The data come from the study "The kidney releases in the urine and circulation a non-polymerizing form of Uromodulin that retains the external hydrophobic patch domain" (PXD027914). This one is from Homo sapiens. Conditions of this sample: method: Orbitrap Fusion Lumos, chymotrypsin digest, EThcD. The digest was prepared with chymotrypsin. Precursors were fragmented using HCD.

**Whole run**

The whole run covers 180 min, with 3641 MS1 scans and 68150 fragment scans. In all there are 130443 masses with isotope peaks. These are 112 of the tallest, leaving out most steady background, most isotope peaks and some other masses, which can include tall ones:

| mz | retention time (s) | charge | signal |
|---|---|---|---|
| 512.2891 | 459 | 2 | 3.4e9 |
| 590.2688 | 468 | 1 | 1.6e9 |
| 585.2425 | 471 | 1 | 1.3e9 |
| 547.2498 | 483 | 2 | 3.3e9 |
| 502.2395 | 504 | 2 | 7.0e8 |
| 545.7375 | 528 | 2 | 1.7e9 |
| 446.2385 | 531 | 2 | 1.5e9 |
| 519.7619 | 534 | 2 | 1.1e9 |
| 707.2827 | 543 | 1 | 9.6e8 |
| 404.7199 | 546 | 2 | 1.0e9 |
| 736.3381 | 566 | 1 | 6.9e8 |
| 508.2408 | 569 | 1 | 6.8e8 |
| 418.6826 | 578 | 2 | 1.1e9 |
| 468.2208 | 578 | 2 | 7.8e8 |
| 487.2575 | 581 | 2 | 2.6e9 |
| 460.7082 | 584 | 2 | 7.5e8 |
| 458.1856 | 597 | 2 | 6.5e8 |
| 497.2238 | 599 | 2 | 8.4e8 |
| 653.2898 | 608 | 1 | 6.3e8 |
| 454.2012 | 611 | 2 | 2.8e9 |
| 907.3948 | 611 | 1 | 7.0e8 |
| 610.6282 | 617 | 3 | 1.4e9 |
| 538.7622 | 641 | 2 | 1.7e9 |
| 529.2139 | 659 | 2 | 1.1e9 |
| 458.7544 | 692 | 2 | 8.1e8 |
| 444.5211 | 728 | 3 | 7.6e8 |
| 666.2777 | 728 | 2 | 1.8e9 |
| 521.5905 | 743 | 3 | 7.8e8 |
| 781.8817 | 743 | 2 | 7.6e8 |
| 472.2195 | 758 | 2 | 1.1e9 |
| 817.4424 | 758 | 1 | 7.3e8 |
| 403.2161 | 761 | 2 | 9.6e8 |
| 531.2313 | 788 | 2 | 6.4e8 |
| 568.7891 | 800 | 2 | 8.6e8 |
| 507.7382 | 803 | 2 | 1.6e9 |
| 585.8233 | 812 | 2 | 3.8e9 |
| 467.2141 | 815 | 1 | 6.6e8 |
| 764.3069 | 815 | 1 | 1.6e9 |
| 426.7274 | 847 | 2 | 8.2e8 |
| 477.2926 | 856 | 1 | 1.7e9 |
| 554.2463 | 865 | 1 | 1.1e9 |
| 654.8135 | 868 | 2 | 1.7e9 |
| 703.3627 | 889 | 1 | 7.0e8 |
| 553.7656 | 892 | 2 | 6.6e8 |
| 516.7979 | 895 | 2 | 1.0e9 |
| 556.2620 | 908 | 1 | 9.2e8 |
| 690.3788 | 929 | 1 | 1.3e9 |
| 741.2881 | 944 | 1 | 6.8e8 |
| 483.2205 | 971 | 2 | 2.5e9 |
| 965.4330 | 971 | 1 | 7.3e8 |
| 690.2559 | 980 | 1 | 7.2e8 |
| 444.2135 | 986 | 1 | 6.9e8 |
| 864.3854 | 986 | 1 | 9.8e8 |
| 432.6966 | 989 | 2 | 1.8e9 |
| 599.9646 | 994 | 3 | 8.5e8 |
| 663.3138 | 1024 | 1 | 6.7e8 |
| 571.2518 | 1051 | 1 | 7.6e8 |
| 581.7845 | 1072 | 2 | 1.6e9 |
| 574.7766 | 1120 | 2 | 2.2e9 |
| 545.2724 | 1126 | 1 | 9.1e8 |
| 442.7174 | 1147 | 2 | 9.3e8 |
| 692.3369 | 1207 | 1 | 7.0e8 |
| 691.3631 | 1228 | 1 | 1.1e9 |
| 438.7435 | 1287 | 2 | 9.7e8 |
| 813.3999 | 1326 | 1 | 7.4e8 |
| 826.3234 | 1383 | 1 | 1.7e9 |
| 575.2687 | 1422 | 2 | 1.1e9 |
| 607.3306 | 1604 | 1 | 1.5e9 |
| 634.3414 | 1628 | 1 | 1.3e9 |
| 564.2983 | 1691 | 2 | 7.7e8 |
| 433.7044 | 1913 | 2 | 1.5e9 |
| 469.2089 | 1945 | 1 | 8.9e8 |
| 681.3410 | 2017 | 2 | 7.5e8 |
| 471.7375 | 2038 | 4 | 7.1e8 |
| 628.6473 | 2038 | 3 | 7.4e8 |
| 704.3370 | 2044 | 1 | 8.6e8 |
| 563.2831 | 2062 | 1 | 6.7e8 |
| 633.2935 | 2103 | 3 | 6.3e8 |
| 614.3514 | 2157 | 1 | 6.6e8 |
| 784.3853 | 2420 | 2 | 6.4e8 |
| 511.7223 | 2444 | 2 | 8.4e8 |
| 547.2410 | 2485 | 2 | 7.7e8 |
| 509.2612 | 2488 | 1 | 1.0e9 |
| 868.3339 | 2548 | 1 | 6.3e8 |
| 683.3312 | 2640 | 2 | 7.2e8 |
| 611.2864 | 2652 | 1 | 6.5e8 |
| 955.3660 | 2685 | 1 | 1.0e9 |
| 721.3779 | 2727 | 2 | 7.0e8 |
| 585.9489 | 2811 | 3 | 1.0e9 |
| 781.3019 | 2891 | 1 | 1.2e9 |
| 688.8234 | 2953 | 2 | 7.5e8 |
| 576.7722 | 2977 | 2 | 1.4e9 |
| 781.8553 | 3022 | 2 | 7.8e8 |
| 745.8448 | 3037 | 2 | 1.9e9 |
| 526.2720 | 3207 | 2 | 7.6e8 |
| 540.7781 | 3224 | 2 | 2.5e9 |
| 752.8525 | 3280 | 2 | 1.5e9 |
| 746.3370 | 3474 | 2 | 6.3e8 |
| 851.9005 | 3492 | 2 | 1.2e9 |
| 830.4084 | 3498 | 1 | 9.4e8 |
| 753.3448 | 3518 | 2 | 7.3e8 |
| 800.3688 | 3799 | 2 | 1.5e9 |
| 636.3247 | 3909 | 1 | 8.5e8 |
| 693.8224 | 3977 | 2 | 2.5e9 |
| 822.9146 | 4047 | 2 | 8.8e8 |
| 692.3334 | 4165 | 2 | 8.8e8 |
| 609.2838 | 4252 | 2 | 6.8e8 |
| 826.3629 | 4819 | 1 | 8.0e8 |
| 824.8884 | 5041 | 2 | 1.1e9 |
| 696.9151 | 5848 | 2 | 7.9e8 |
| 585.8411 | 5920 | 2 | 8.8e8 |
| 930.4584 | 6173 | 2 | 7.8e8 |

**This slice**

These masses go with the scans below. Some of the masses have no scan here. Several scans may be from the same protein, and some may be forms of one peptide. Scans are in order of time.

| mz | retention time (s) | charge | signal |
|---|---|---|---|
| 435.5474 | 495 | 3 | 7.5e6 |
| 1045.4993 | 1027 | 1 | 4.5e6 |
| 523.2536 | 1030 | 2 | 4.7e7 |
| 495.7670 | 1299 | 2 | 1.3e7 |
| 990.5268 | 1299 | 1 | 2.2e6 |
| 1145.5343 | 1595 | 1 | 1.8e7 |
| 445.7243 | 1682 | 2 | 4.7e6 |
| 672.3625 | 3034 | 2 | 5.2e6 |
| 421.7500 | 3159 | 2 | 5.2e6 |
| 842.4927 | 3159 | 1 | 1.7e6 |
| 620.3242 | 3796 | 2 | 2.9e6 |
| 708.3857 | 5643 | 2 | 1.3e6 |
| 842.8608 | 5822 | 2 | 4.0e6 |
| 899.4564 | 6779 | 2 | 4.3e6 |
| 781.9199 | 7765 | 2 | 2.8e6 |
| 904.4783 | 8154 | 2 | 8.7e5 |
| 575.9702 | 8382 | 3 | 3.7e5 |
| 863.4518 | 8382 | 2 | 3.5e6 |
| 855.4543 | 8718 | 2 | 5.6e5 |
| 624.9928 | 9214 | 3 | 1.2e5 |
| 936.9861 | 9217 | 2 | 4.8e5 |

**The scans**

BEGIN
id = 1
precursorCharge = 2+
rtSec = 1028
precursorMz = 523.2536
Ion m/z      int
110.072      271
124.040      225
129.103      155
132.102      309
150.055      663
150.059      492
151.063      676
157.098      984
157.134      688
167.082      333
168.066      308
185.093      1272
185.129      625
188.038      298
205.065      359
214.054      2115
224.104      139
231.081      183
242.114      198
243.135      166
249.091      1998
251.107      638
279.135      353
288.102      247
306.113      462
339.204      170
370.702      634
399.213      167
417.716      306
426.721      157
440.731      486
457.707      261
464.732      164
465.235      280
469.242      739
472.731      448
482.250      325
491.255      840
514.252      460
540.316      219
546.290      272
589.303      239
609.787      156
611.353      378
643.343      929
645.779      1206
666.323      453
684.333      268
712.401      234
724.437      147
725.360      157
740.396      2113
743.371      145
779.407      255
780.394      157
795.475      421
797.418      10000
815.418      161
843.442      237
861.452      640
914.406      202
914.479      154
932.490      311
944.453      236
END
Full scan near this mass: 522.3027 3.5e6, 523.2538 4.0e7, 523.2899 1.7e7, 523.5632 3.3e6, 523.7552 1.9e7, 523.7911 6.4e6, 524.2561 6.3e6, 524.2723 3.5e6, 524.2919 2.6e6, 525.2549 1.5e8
Assignment: TM(ox)GPPREEL
Assignment confidence: confident, 99%
Fragment matches: 132.10: y1 | 185.09: b2-64 | 205.07: internal M(ox)G | 231.08: b2-18 | 242.11: b3-64 | 243.14: y2-18 | 249.09: b2 | 288.10: b3-18 | 306.11: b3 | 370.70: y6(2+) | 399.21: y7(2+) | 440.73: y8-64(2+) | 457.71: b8(2+) | 472.73: y8(2+) | 491.26: precursor-64(2+) | 514.25: precursor-18(2+) | 546.29: y4 | 643.34: y5 | 740.40: y6 | 779.41: y7-18 | 780.39: y7-17 | 797.42: y7 | 914.41: b8 | 944.45: y8

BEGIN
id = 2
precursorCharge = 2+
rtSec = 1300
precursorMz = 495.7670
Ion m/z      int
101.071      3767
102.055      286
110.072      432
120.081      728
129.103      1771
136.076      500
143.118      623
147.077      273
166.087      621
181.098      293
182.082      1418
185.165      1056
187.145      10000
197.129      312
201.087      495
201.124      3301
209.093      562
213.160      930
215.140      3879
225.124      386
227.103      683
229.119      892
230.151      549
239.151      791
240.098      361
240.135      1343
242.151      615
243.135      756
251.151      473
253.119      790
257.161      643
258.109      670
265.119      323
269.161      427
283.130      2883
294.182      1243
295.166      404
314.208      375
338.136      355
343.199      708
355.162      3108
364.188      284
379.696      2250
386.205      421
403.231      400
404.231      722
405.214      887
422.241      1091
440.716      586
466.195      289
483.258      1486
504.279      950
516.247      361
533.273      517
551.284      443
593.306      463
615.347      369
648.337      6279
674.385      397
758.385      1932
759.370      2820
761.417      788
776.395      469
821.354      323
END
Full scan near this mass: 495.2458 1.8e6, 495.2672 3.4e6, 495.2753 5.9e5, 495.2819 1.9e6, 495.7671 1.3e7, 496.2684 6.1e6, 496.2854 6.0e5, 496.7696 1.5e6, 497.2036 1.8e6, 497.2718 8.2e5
Assignment: TLQPEQKF
Assignment confidence: confident, 98%
Fragment matches: 101.07: imm Q | 102.06: imm E | 120.08: imm F | 166.09: y1 | 187.15: a2 | 197.13: b2-18 | 209.09: internal PE-18 | 215.14: b2 | 227.10: internal PE | 240.10: internal EQ-18 | 242.15: internal LQ | 257.16: internal QK | 258.11: internal EQ | 294.18: y2 | 343.20: b3 | 355.16: internal QPE | 379.70: y6-18(2+) | 386.21: internal EQK | 404.23: y3-18 | 405.21: y3-17 | 422.24: y3 | 483.26: internal PEQK | 533.27: y4-18 | 551.28: y4 | 648.34: y5 | 758.39: y6-18 | 759.37: y6-17 | 776.40: y6

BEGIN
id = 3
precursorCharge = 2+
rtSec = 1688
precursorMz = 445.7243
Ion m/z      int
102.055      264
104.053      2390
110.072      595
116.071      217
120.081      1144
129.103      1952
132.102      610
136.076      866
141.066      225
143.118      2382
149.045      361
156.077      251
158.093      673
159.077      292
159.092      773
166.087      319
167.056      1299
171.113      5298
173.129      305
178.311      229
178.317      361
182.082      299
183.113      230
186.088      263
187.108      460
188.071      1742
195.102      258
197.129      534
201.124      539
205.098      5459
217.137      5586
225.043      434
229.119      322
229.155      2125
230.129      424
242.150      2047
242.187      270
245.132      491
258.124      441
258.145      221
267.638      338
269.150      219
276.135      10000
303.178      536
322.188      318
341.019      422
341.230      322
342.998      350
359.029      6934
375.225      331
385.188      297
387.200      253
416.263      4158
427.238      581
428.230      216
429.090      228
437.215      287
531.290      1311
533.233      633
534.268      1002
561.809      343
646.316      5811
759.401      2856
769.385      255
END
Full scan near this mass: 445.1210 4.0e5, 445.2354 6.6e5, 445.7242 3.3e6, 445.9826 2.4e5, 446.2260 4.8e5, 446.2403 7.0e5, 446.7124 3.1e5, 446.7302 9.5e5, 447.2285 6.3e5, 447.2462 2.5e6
Assignment: MLDDQRL
Assignment confidence: probable, 90%
Fragment matches: 104.05: imm M | 132.10: y1 | 217.14: a2 | 245.13: b2 | 416.26: y3 | 437.22: precursor-17(2+) | 531.29: y4 | 646.32: y5 | 759.40: y6

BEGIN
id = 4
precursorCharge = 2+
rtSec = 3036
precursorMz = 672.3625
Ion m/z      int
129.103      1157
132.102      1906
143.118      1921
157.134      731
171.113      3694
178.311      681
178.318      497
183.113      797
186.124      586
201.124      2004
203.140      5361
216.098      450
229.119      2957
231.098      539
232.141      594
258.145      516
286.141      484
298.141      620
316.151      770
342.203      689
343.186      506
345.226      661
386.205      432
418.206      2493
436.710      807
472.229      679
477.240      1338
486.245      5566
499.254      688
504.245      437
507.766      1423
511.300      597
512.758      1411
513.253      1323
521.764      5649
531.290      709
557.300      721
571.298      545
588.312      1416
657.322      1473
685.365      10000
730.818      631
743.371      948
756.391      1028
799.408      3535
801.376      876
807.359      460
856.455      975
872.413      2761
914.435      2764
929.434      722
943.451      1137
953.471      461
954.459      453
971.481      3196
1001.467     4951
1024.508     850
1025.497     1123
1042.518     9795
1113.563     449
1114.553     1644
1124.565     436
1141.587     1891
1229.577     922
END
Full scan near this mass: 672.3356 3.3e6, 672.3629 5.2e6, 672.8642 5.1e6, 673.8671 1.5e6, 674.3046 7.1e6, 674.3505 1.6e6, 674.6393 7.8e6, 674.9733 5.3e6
Assignment: VASQKNDLDAVAL
Assignment confidence: confident, 99%
Fragment matches: 132.10: y1 | 143.12: a2 | 171.11: b2 | 201.12: internal DL-28 | 203.14: y2 | 216.10: internal SQ | 229.12: internal DL | 258.15: b3 | 286.14: internal DAV | 386.21: b4 | 477.24: b9-18(2+) | 486.25: b9(2+) | 512.76: b10-18(2+) | 513.25: b10-17(2+) | 521.76: b10(2+) | 571.30: b11(2+) | 743.37: b7 | 856.46: b8 | 953.47: b9-18 | 954.46: b9-17 | 971.48: b9 | 1024.51: b10-18 | 1025.50: b10-17 | 1042.52: b10 | 1124.57: b11-17 | 1141.59: b11

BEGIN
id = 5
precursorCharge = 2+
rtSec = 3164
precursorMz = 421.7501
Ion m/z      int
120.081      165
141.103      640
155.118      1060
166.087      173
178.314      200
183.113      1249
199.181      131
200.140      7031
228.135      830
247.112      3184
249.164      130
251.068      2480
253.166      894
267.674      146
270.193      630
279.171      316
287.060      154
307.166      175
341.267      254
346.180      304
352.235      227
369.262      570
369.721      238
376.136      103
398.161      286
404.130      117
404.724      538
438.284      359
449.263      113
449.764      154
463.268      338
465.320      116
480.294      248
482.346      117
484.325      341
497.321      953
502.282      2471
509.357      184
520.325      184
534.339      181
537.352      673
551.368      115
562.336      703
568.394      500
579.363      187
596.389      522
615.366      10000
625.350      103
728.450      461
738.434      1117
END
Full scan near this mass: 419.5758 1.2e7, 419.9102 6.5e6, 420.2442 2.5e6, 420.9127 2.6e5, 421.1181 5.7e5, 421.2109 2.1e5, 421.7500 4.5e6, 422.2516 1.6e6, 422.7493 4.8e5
Assignment: NIIRVPM
Assignment confidence: confident, 99%
Fragment matches: 200.14: a2 | 228.14: b2 | 247.11: y2 | 249.16: b4(2+) | 270.19: internal IR | 346.18: y3 | 369.26: internal IRV | 480.29: b4-17 | 482.35: internal IIRV | 497.32: b4 | 502.28: y4 | 568.39: a5 | 579.36: b5-17 | 596.39: b5 | 615.37: y5 | 728.45: y6

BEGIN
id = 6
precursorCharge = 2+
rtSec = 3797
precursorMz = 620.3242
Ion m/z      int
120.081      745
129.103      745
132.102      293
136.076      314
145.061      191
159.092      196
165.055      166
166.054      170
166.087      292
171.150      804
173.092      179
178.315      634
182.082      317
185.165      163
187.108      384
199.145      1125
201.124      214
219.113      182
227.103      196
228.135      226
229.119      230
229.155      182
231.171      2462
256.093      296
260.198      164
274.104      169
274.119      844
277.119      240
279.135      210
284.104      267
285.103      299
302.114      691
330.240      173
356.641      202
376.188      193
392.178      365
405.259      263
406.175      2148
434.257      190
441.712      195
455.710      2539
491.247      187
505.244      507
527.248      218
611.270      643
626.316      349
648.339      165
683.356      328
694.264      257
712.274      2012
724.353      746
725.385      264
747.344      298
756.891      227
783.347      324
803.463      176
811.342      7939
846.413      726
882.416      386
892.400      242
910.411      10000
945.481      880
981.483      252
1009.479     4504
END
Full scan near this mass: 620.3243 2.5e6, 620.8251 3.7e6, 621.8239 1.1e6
Assignment: M(ox)HPDGSAVVVVL
Assignment confidence: confident, 98%
Fragment matches: 132.10: y1 | 145.06: internal GS | 171.15: internal VV-28 | 199.15: internal VV | 231.17: y2 | 285.10: b2 | 330.24: y3 | 356.64: b7(2+) | 406.18: b8(2+) | 455.71: b9(2+) | 505.24: b10(2+) | 527.25: internal PDGSAV | 694.26: b7-18 | 712.27: b7 | 747.34: b8-64 | 783.35: a8 | 811.34: b8 | 846.41: b9-64 | 882.42: a9 | 892.40: b9-18 | 910.41: b9 | 945.48: b10-64 | 981.48: a10 | 1009.48: b10

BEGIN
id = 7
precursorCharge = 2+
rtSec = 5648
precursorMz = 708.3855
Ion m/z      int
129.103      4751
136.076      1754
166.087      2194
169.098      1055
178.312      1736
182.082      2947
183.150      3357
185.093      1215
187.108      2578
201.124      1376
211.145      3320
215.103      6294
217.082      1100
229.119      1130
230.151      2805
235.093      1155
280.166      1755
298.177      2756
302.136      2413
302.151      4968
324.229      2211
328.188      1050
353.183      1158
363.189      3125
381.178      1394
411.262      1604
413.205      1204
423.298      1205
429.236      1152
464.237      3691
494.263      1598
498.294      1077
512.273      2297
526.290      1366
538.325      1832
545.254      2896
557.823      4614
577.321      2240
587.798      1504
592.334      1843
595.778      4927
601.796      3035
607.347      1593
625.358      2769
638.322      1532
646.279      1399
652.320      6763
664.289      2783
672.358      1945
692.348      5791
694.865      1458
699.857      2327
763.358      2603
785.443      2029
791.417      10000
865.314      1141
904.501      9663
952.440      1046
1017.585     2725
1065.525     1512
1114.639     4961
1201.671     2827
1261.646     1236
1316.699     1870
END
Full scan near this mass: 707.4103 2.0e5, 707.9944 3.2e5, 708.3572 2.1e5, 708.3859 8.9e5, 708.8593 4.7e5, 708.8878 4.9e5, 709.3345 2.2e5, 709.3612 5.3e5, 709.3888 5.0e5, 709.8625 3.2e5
Assignment: VDSPIIVDITKDT
Assignment confidence: confident, 99%
Fragment matches: 183.15: internal PI-28 | 185.09: internal SP | 187.11: a2 | 201.12: internal DI-28 | 211.15: internal PI | 215.10: b2 | 217.08: y2-18 | 229.12: internal DI | 230.15: internal TK | 235.09: y2 | 280.17: internal SPI-18 | 298.18: internal SPI | 302.14: b3 | 324.23: internal PII | 328.19: internal IVD | 363.19: y3 | 381.18: b4-18 | 411.26: internal SPII | 413.21: internal DSPI | 423.30: internal PIIV | 429.24: internal VDIT | 464.24: y4 | 494.26: b5-18 | 512.27: b5 | 538.33: internal PIIVD | 557.82: y10(2+) | 577.32: y5 | 592.33: y11-18(2+) | 607.35: b6-18 | 625.36: b6 | 692.35: y6 | 791.42: y7 | 904.50: y8 | 1017.59: y9 | 1114.64: y10 | 1201.67: y11 | 1316.70: y12

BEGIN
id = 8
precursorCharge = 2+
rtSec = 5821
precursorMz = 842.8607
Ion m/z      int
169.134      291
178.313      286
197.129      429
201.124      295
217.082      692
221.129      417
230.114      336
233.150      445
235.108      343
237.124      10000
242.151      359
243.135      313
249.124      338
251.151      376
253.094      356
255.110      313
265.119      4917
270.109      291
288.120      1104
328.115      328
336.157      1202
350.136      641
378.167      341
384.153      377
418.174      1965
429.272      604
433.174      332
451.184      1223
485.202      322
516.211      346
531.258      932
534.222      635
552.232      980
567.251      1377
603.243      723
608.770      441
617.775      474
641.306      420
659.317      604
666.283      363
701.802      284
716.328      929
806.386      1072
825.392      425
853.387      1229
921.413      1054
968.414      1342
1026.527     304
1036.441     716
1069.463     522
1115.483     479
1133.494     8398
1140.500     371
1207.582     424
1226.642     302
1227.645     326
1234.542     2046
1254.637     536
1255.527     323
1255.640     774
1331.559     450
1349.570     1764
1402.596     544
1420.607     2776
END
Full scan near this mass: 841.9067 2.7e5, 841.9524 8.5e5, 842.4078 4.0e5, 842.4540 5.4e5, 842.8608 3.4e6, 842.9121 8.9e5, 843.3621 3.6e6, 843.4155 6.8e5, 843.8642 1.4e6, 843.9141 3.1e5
Assignment: TYADTPDDFQLHN(deam)F
Assignment confidence: probable, 95%
Fragment matches: 217.08: internal DT | 235.11: internal YA | 237.12: a2 | 242.15: internal QL | 251.15: internal LH | 253.09: internal HN(deam) | 265.12: b2 | 270.11: internal ADT-18 | 288.12: internal ADT | 328.12: internal PDD | 336.16: b3 | 350.14: internal YAD | 418.17: y3 | 433.17: b4-18 | 451.18: b4 | 531.26: y4 | 534.22: b5-18 | 552.23: b5 | 567.25: y9(2+) | 603.24: internal PDDFQ | 608.77: y10-18(2+) | 617.78: y10(2+) | 659.32: y5 | 666.28: y11-18(2+) | 701.80: y12-18(2+) | 716.33: internal PDDFQL | 806.39: y6 | 921.41: y7 | 1036.44: y8 | 1115.48: y9-18 | 1133.49: y9 | 1234.54: y10 | 1331.56: y11-18 | 1349.57: y11 | 1402.60: y12-18 | 1420.61: y12

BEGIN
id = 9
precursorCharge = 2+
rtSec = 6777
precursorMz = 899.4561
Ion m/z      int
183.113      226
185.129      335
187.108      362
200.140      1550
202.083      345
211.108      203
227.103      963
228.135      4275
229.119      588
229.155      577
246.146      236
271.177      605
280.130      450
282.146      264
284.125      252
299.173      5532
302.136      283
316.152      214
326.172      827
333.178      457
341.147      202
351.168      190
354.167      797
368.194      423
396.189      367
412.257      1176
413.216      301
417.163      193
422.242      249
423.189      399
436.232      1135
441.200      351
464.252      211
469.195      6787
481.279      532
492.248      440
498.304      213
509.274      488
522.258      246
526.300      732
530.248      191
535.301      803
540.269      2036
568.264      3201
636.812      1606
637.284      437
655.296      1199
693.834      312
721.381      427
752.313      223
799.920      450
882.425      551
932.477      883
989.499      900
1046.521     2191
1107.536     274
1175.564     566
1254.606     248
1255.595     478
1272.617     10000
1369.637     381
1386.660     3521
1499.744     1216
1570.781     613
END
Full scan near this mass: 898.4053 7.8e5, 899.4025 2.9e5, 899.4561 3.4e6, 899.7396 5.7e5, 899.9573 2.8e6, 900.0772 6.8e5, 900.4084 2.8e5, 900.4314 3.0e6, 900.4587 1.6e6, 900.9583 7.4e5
Assignment: NLALNPEGGPNWVRNF
Assignment confidence: confident, 99%
Fragment matches: 185.13: internal LA | 200.14: a2 | 211.11: b2-17 | 227.10: internal PE | 228.14: b2 | 271.18: a3 | 280.13: y2 | 282.15: b3-17 | 284.13: internal PEG | 299.17: b3 | 341.15: internal NPE | 412.26: b4 | 436.23: y3 | 498.30: a5 | 509.27: b5-17 | 526.30: b5 | 535.30: y4 | 636.81: y11(2+) | 693.83: y12(2+) | 721.38: y5 | 932.48: y7 | 989.50: y8 | 1046.52: y9 | 1175.56: y10 | 1254.61: y11-18 | 1255.60: y11-17 | 1272.62: y11 | 1369.64: y12-17 | 1386.66: y12 | 1499.74: y13 | 1570.78: y14

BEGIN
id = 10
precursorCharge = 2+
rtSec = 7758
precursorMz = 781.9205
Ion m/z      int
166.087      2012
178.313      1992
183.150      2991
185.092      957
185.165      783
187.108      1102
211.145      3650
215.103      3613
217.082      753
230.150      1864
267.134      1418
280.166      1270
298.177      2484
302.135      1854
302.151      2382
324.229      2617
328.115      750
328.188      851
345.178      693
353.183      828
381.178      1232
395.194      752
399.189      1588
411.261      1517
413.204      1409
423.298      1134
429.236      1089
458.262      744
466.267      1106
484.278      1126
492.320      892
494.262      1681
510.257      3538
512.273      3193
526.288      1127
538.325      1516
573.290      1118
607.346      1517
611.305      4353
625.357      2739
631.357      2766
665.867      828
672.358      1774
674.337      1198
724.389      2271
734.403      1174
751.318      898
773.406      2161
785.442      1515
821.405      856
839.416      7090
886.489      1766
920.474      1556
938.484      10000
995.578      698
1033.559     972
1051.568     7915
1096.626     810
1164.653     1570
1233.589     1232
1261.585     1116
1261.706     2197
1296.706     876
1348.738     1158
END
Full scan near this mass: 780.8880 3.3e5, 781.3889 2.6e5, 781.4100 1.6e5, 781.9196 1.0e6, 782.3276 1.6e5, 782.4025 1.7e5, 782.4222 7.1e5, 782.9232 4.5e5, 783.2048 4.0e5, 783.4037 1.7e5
Compared with scan 7, this peptide measures about 147.07 Da heavier. Shared peaks include scan 7's b2, b3, b5 and b6. Shifted by that mass: scan 7's y3 to 510.26 (y4 here), y4 to 611.31 (y5 here), y5 to 724.39 (y6 here), y6 to 839.42 (y7 here), y7 to 938.48 (y8 here).
Assignment: VDSPIIVDITKDTF
Assignment confidence: confident, 99%
Fragment matches: 166.09: y1 | 183.15: internal PI-28 | 185.09: internal SP | 187.11: a2 | 211.15: internal PI | 215.10: b2 | 217.08: internal DT | 230.15: internal TK | 267.13: y2 | 280.17: internal SPI-18 | 298.18: internal SPI | 302.14: b3 | 324.23: internal PII | 328.19: internal IVD | 345.18: internal TKD | 381.18: b4-18 | 399.19: b4 | 411.26: internal SPII | 413.20: internal DSPI | 423.30: internal PIIV | 429.24: internal VDIT | 458.26: internal DITK | 484.28: a5 | 494.26: b5-18 | 510.26: y4 | 512.27: b5 | 526.29: y9(2+) | 538.33: internal PIIVD | 607.35: b6-18 | 611.31: y5 | 625.36: b6 | 631.36: y11(2+) | 665.87: y12-18(2+) | 724.39: y6 | 773.41: precursor-17(2+) | 821.41: y7-18 | 839.42: y7 | 920.47: y8-18 | 938.48: y8 | 1033.56: y9-18 | 1051.57: y9 | 1164.65: y10 | 1261.71: y11 | 1296.71: b12 | 1348.74: y12

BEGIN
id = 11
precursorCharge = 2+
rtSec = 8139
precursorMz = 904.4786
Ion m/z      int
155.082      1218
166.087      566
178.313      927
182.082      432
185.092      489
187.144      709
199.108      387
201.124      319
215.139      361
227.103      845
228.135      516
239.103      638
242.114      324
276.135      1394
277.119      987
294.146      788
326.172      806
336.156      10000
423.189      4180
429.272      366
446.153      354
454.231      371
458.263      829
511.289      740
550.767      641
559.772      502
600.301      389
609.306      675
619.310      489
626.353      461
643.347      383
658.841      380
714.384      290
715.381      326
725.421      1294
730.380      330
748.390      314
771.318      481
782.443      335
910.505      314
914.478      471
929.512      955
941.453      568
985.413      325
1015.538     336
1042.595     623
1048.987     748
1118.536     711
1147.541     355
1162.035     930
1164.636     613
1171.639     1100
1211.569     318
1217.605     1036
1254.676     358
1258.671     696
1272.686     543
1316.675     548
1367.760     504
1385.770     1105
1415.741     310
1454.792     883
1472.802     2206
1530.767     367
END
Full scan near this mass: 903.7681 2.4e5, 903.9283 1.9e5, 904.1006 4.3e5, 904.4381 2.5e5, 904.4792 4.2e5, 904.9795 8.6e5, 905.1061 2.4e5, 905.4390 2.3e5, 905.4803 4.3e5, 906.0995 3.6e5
Assignment: TIKDPAVGFLETISPGY
Assignment confidence: confident, 99%
Fragment matches: 155.08: internal PG | 182.08: y1 | 185.09: internal SP | 187.14: a2 | 201.12: internal IS | 215.14: b2 | 228.14: internal AVG | 239.10: y2 | 242.11: internal SPG | 336.16: y3 | 423.19: y4 | 458.26: b4 | 619.31: y6-18 | 626.35: b6 | 725.42: b7 | 782.44: b8 | 929.51: b9 | 1042.60: b10 | 1171.64: b11 | 1254.68: b12-18 | 1272.69: b12 | 1367.76: b13-18 | 1385.77: b13 | 1454.79: b14-18 | 1472.80: b14

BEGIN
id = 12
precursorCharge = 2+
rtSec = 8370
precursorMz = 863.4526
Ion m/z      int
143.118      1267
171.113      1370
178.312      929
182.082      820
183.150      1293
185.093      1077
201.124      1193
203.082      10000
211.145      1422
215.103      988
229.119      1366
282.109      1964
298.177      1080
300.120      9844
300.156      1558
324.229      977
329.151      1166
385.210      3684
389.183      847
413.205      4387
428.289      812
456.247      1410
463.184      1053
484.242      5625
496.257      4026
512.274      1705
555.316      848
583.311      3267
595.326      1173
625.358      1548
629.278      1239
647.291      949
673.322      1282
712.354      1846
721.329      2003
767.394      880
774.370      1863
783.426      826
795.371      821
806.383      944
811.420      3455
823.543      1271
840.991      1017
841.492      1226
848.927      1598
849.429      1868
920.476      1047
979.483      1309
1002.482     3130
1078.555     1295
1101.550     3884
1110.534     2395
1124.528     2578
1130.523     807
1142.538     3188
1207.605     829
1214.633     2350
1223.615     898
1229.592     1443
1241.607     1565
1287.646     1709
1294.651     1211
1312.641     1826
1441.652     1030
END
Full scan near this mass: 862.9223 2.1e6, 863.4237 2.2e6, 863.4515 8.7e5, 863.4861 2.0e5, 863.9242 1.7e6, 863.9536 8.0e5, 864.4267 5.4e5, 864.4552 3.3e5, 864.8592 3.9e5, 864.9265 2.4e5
Compared with scan 10, the neutral mass is about 163.06 Da heavier. Recurring here: that scan's b2, b5 and b6. Moved by the same mass: that scan's y1 to 329.15 (y2 here), y4 to 673.32 (y5 here), y5 to 774.37 (y6 here), y7 to 1002.48 (y8 here), y8 to 1101.55 (y9 here).
Assignment: VDSPIIVDITKDTFY
Assignment confidence: confident, 99%
Fragment matches: 182.08: y1 | 215.10: b2 | 329.15: y2 | 512.27: b5 | 625.36: b6 | 673.32: y5 | 774.37: y6 | 1002.48: y8 | 1101.55: y9 | 1214.63: y10

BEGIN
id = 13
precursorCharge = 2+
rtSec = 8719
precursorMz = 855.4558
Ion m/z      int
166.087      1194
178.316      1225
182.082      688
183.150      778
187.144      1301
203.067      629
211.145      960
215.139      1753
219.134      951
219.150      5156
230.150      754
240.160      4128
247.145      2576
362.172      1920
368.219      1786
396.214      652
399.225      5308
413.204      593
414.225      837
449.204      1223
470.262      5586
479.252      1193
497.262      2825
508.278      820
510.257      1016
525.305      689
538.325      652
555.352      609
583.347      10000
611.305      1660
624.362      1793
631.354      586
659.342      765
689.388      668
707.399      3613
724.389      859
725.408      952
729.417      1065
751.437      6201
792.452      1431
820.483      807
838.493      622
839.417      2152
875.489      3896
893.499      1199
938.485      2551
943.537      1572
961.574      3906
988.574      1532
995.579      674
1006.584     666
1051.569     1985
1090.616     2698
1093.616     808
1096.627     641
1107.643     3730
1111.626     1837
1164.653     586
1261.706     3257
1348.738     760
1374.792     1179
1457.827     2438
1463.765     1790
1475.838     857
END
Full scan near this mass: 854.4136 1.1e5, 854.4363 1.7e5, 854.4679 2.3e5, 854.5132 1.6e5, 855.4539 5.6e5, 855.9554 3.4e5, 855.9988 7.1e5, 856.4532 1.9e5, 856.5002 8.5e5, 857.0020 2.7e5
Relative to scan 10, this peptide measures about 147.07 Da heavier. Shared peaks include that scan's y6, y7, y8, y9, y10, y11, y11(2+) and y12. Shifted by that mass: scan 10's b2 to 362.17 (b3 here), b3 to 449.20 (b4 here), b5 to 659.34 (b6 here).
Assignment: FVDSPIIVDITKDTF
Assignment confidence: confident, 99%
Fragment matches: 166.09: y1 | 219.15: a2 | 247.15: b2 | 362.17: b3 | 413.20: internal DSPI | 449.20: b4 | 510.26: y4 | 538.33: internal PIIVD | 611.31: y5 | 631.35: y11(2+) | 659.34: b6 | 724.39: y6 | 839.42: y7 | 938.49: y8 | 1051.57: y9 | 1164.65: y10 | 1261.71: y11 | 1348.74: y12 | 1463.77: y13

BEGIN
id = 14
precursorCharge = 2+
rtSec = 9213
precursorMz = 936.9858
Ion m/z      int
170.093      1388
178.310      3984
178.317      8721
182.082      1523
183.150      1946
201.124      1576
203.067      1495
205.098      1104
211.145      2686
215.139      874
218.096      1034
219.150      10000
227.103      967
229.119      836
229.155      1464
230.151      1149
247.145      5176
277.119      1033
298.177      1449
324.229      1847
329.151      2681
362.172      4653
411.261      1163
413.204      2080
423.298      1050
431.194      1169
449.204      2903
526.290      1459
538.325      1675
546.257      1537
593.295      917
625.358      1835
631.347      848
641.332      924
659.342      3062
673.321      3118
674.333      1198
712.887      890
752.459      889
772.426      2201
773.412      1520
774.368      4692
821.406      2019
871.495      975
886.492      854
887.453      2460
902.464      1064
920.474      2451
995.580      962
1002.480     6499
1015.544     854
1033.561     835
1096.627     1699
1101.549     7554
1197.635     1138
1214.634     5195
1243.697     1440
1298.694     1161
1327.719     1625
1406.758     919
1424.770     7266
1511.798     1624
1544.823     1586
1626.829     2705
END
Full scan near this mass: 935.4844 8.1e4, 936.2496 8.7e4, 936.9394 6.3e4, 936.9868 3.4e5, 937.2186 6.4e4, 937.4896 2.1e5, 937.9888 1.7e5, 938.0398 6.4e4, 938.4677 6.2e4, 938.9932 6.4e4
Relative to scan 12, this peptide measures about 147.07 Da heavier. Recurring here: that scan's y1, y2, y5, y6, y8, y9 and y10. Moved by the same mass: scan 12's b2 to 362.17 (b3 here), b5 to 659.34 (b6 here), b6 to 772.43 (b7 here).
Assignment: FVDSPIIVDITKDTFY
Assignment confidence: confident, 99%
Fragment matches: 182.08: y1 | 183.15: internal PI-28 | 201.12: internal DI-28 | 203.07: internal DS | 211.15: internal PI | 215.14: internal IT | 219.15: a2 | 229.12: internal DI | 230.15: internal TK | 247.15: b2 | 298.18: internal SPI | 324.23: internal PII | 329.15: y2 | 362.17: b3 | 411.26: internal SPII | 413.20: internal DSPI | 423.30: internal PIIV | 431.19: b4-18 | 449.20: b4 | 538.33: internal PIIVD | 546.26: b5 | 631.35: a6 | 641.33: b6-18 | 659.34: b6 | 673.32: y5 | 712.89: y12(2+) | 772.43: b7 | 774.37: y6 | 871.50: b8 | 887.45: y7 | 1002.48: y8 | 1101.55: y9 | 1214.63: y10 | 1327.72: y11 | 1406.76: y12-18 | 1424.77: y12 | 1511.80: y13 | 1544.82: b14 | 1626.83: y14

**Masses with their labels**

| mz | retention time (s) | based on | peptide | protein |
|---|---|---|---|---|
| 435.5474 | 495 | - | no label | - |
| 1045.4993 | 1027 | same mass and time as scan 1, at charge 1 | TM(ox)GPPREEL | - |
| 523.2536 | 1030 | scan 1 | TM(ox)GPPREEL | - |
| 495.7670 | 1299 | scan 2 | TLQPEQKF | GBA1 |
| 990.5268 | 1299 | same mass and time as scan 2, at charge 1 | TLQPEQKF | GBA1 |
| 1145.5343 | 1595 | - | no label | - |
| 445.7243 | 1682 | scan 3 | MLDDQRL | GBA1 |
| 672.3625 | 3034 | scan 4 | VASQKNDLDAVAL | GBA1 |
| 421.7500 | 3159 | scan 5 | NIIRVPM | GBA1 |
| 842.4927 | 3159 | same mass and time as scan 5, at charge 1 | NIIRVPM | GBA1 |
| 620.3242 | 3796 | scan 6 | M(ox)HPDGSAVVVVL | GBA1 |
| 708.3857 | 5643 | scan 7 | VDSPIIVDITKDT | GBA1 |
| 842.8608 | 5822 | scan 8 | TYADTPDDFQLHN(deam)F | GBA1 |
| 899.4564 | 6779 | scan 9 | NLALNPEGGPNWVRNF | GBA1 |
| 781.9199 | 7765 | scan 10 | VDSPIIVDITKDTF | GBA1 |
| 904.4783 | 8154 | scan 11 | TIKDPAVGFLETISPGY | GBA1 |
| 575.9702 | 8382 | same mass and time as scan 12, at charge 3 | VDSPIIVDITKDTFY | GBA1 |
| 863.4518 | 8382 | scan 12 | VDSPIIVDITKDTFY | GBA1 |
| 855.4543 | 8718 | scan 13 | FVDSPIIVDITKDTF | GBA1 |
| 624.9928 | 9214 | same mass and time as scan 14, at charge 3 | FVDSPIIVDITKDTFY | GBA1 |
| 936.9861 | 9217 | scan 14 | FVDSPIIVDITKDTFY | GBA1 |

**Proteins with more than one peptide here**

- Scans 2, 3, 4, 5, 6, 7, 8, 9, 10, 11, 12, 13 and 14: 13 peptides of Lysosomal acid glucosylceramidase (GBA1, P04062). These scans cover residues 107-114, 156-162, 173-186, 319-325, 421-451, 476-500 and 510-526 of its 536 residues.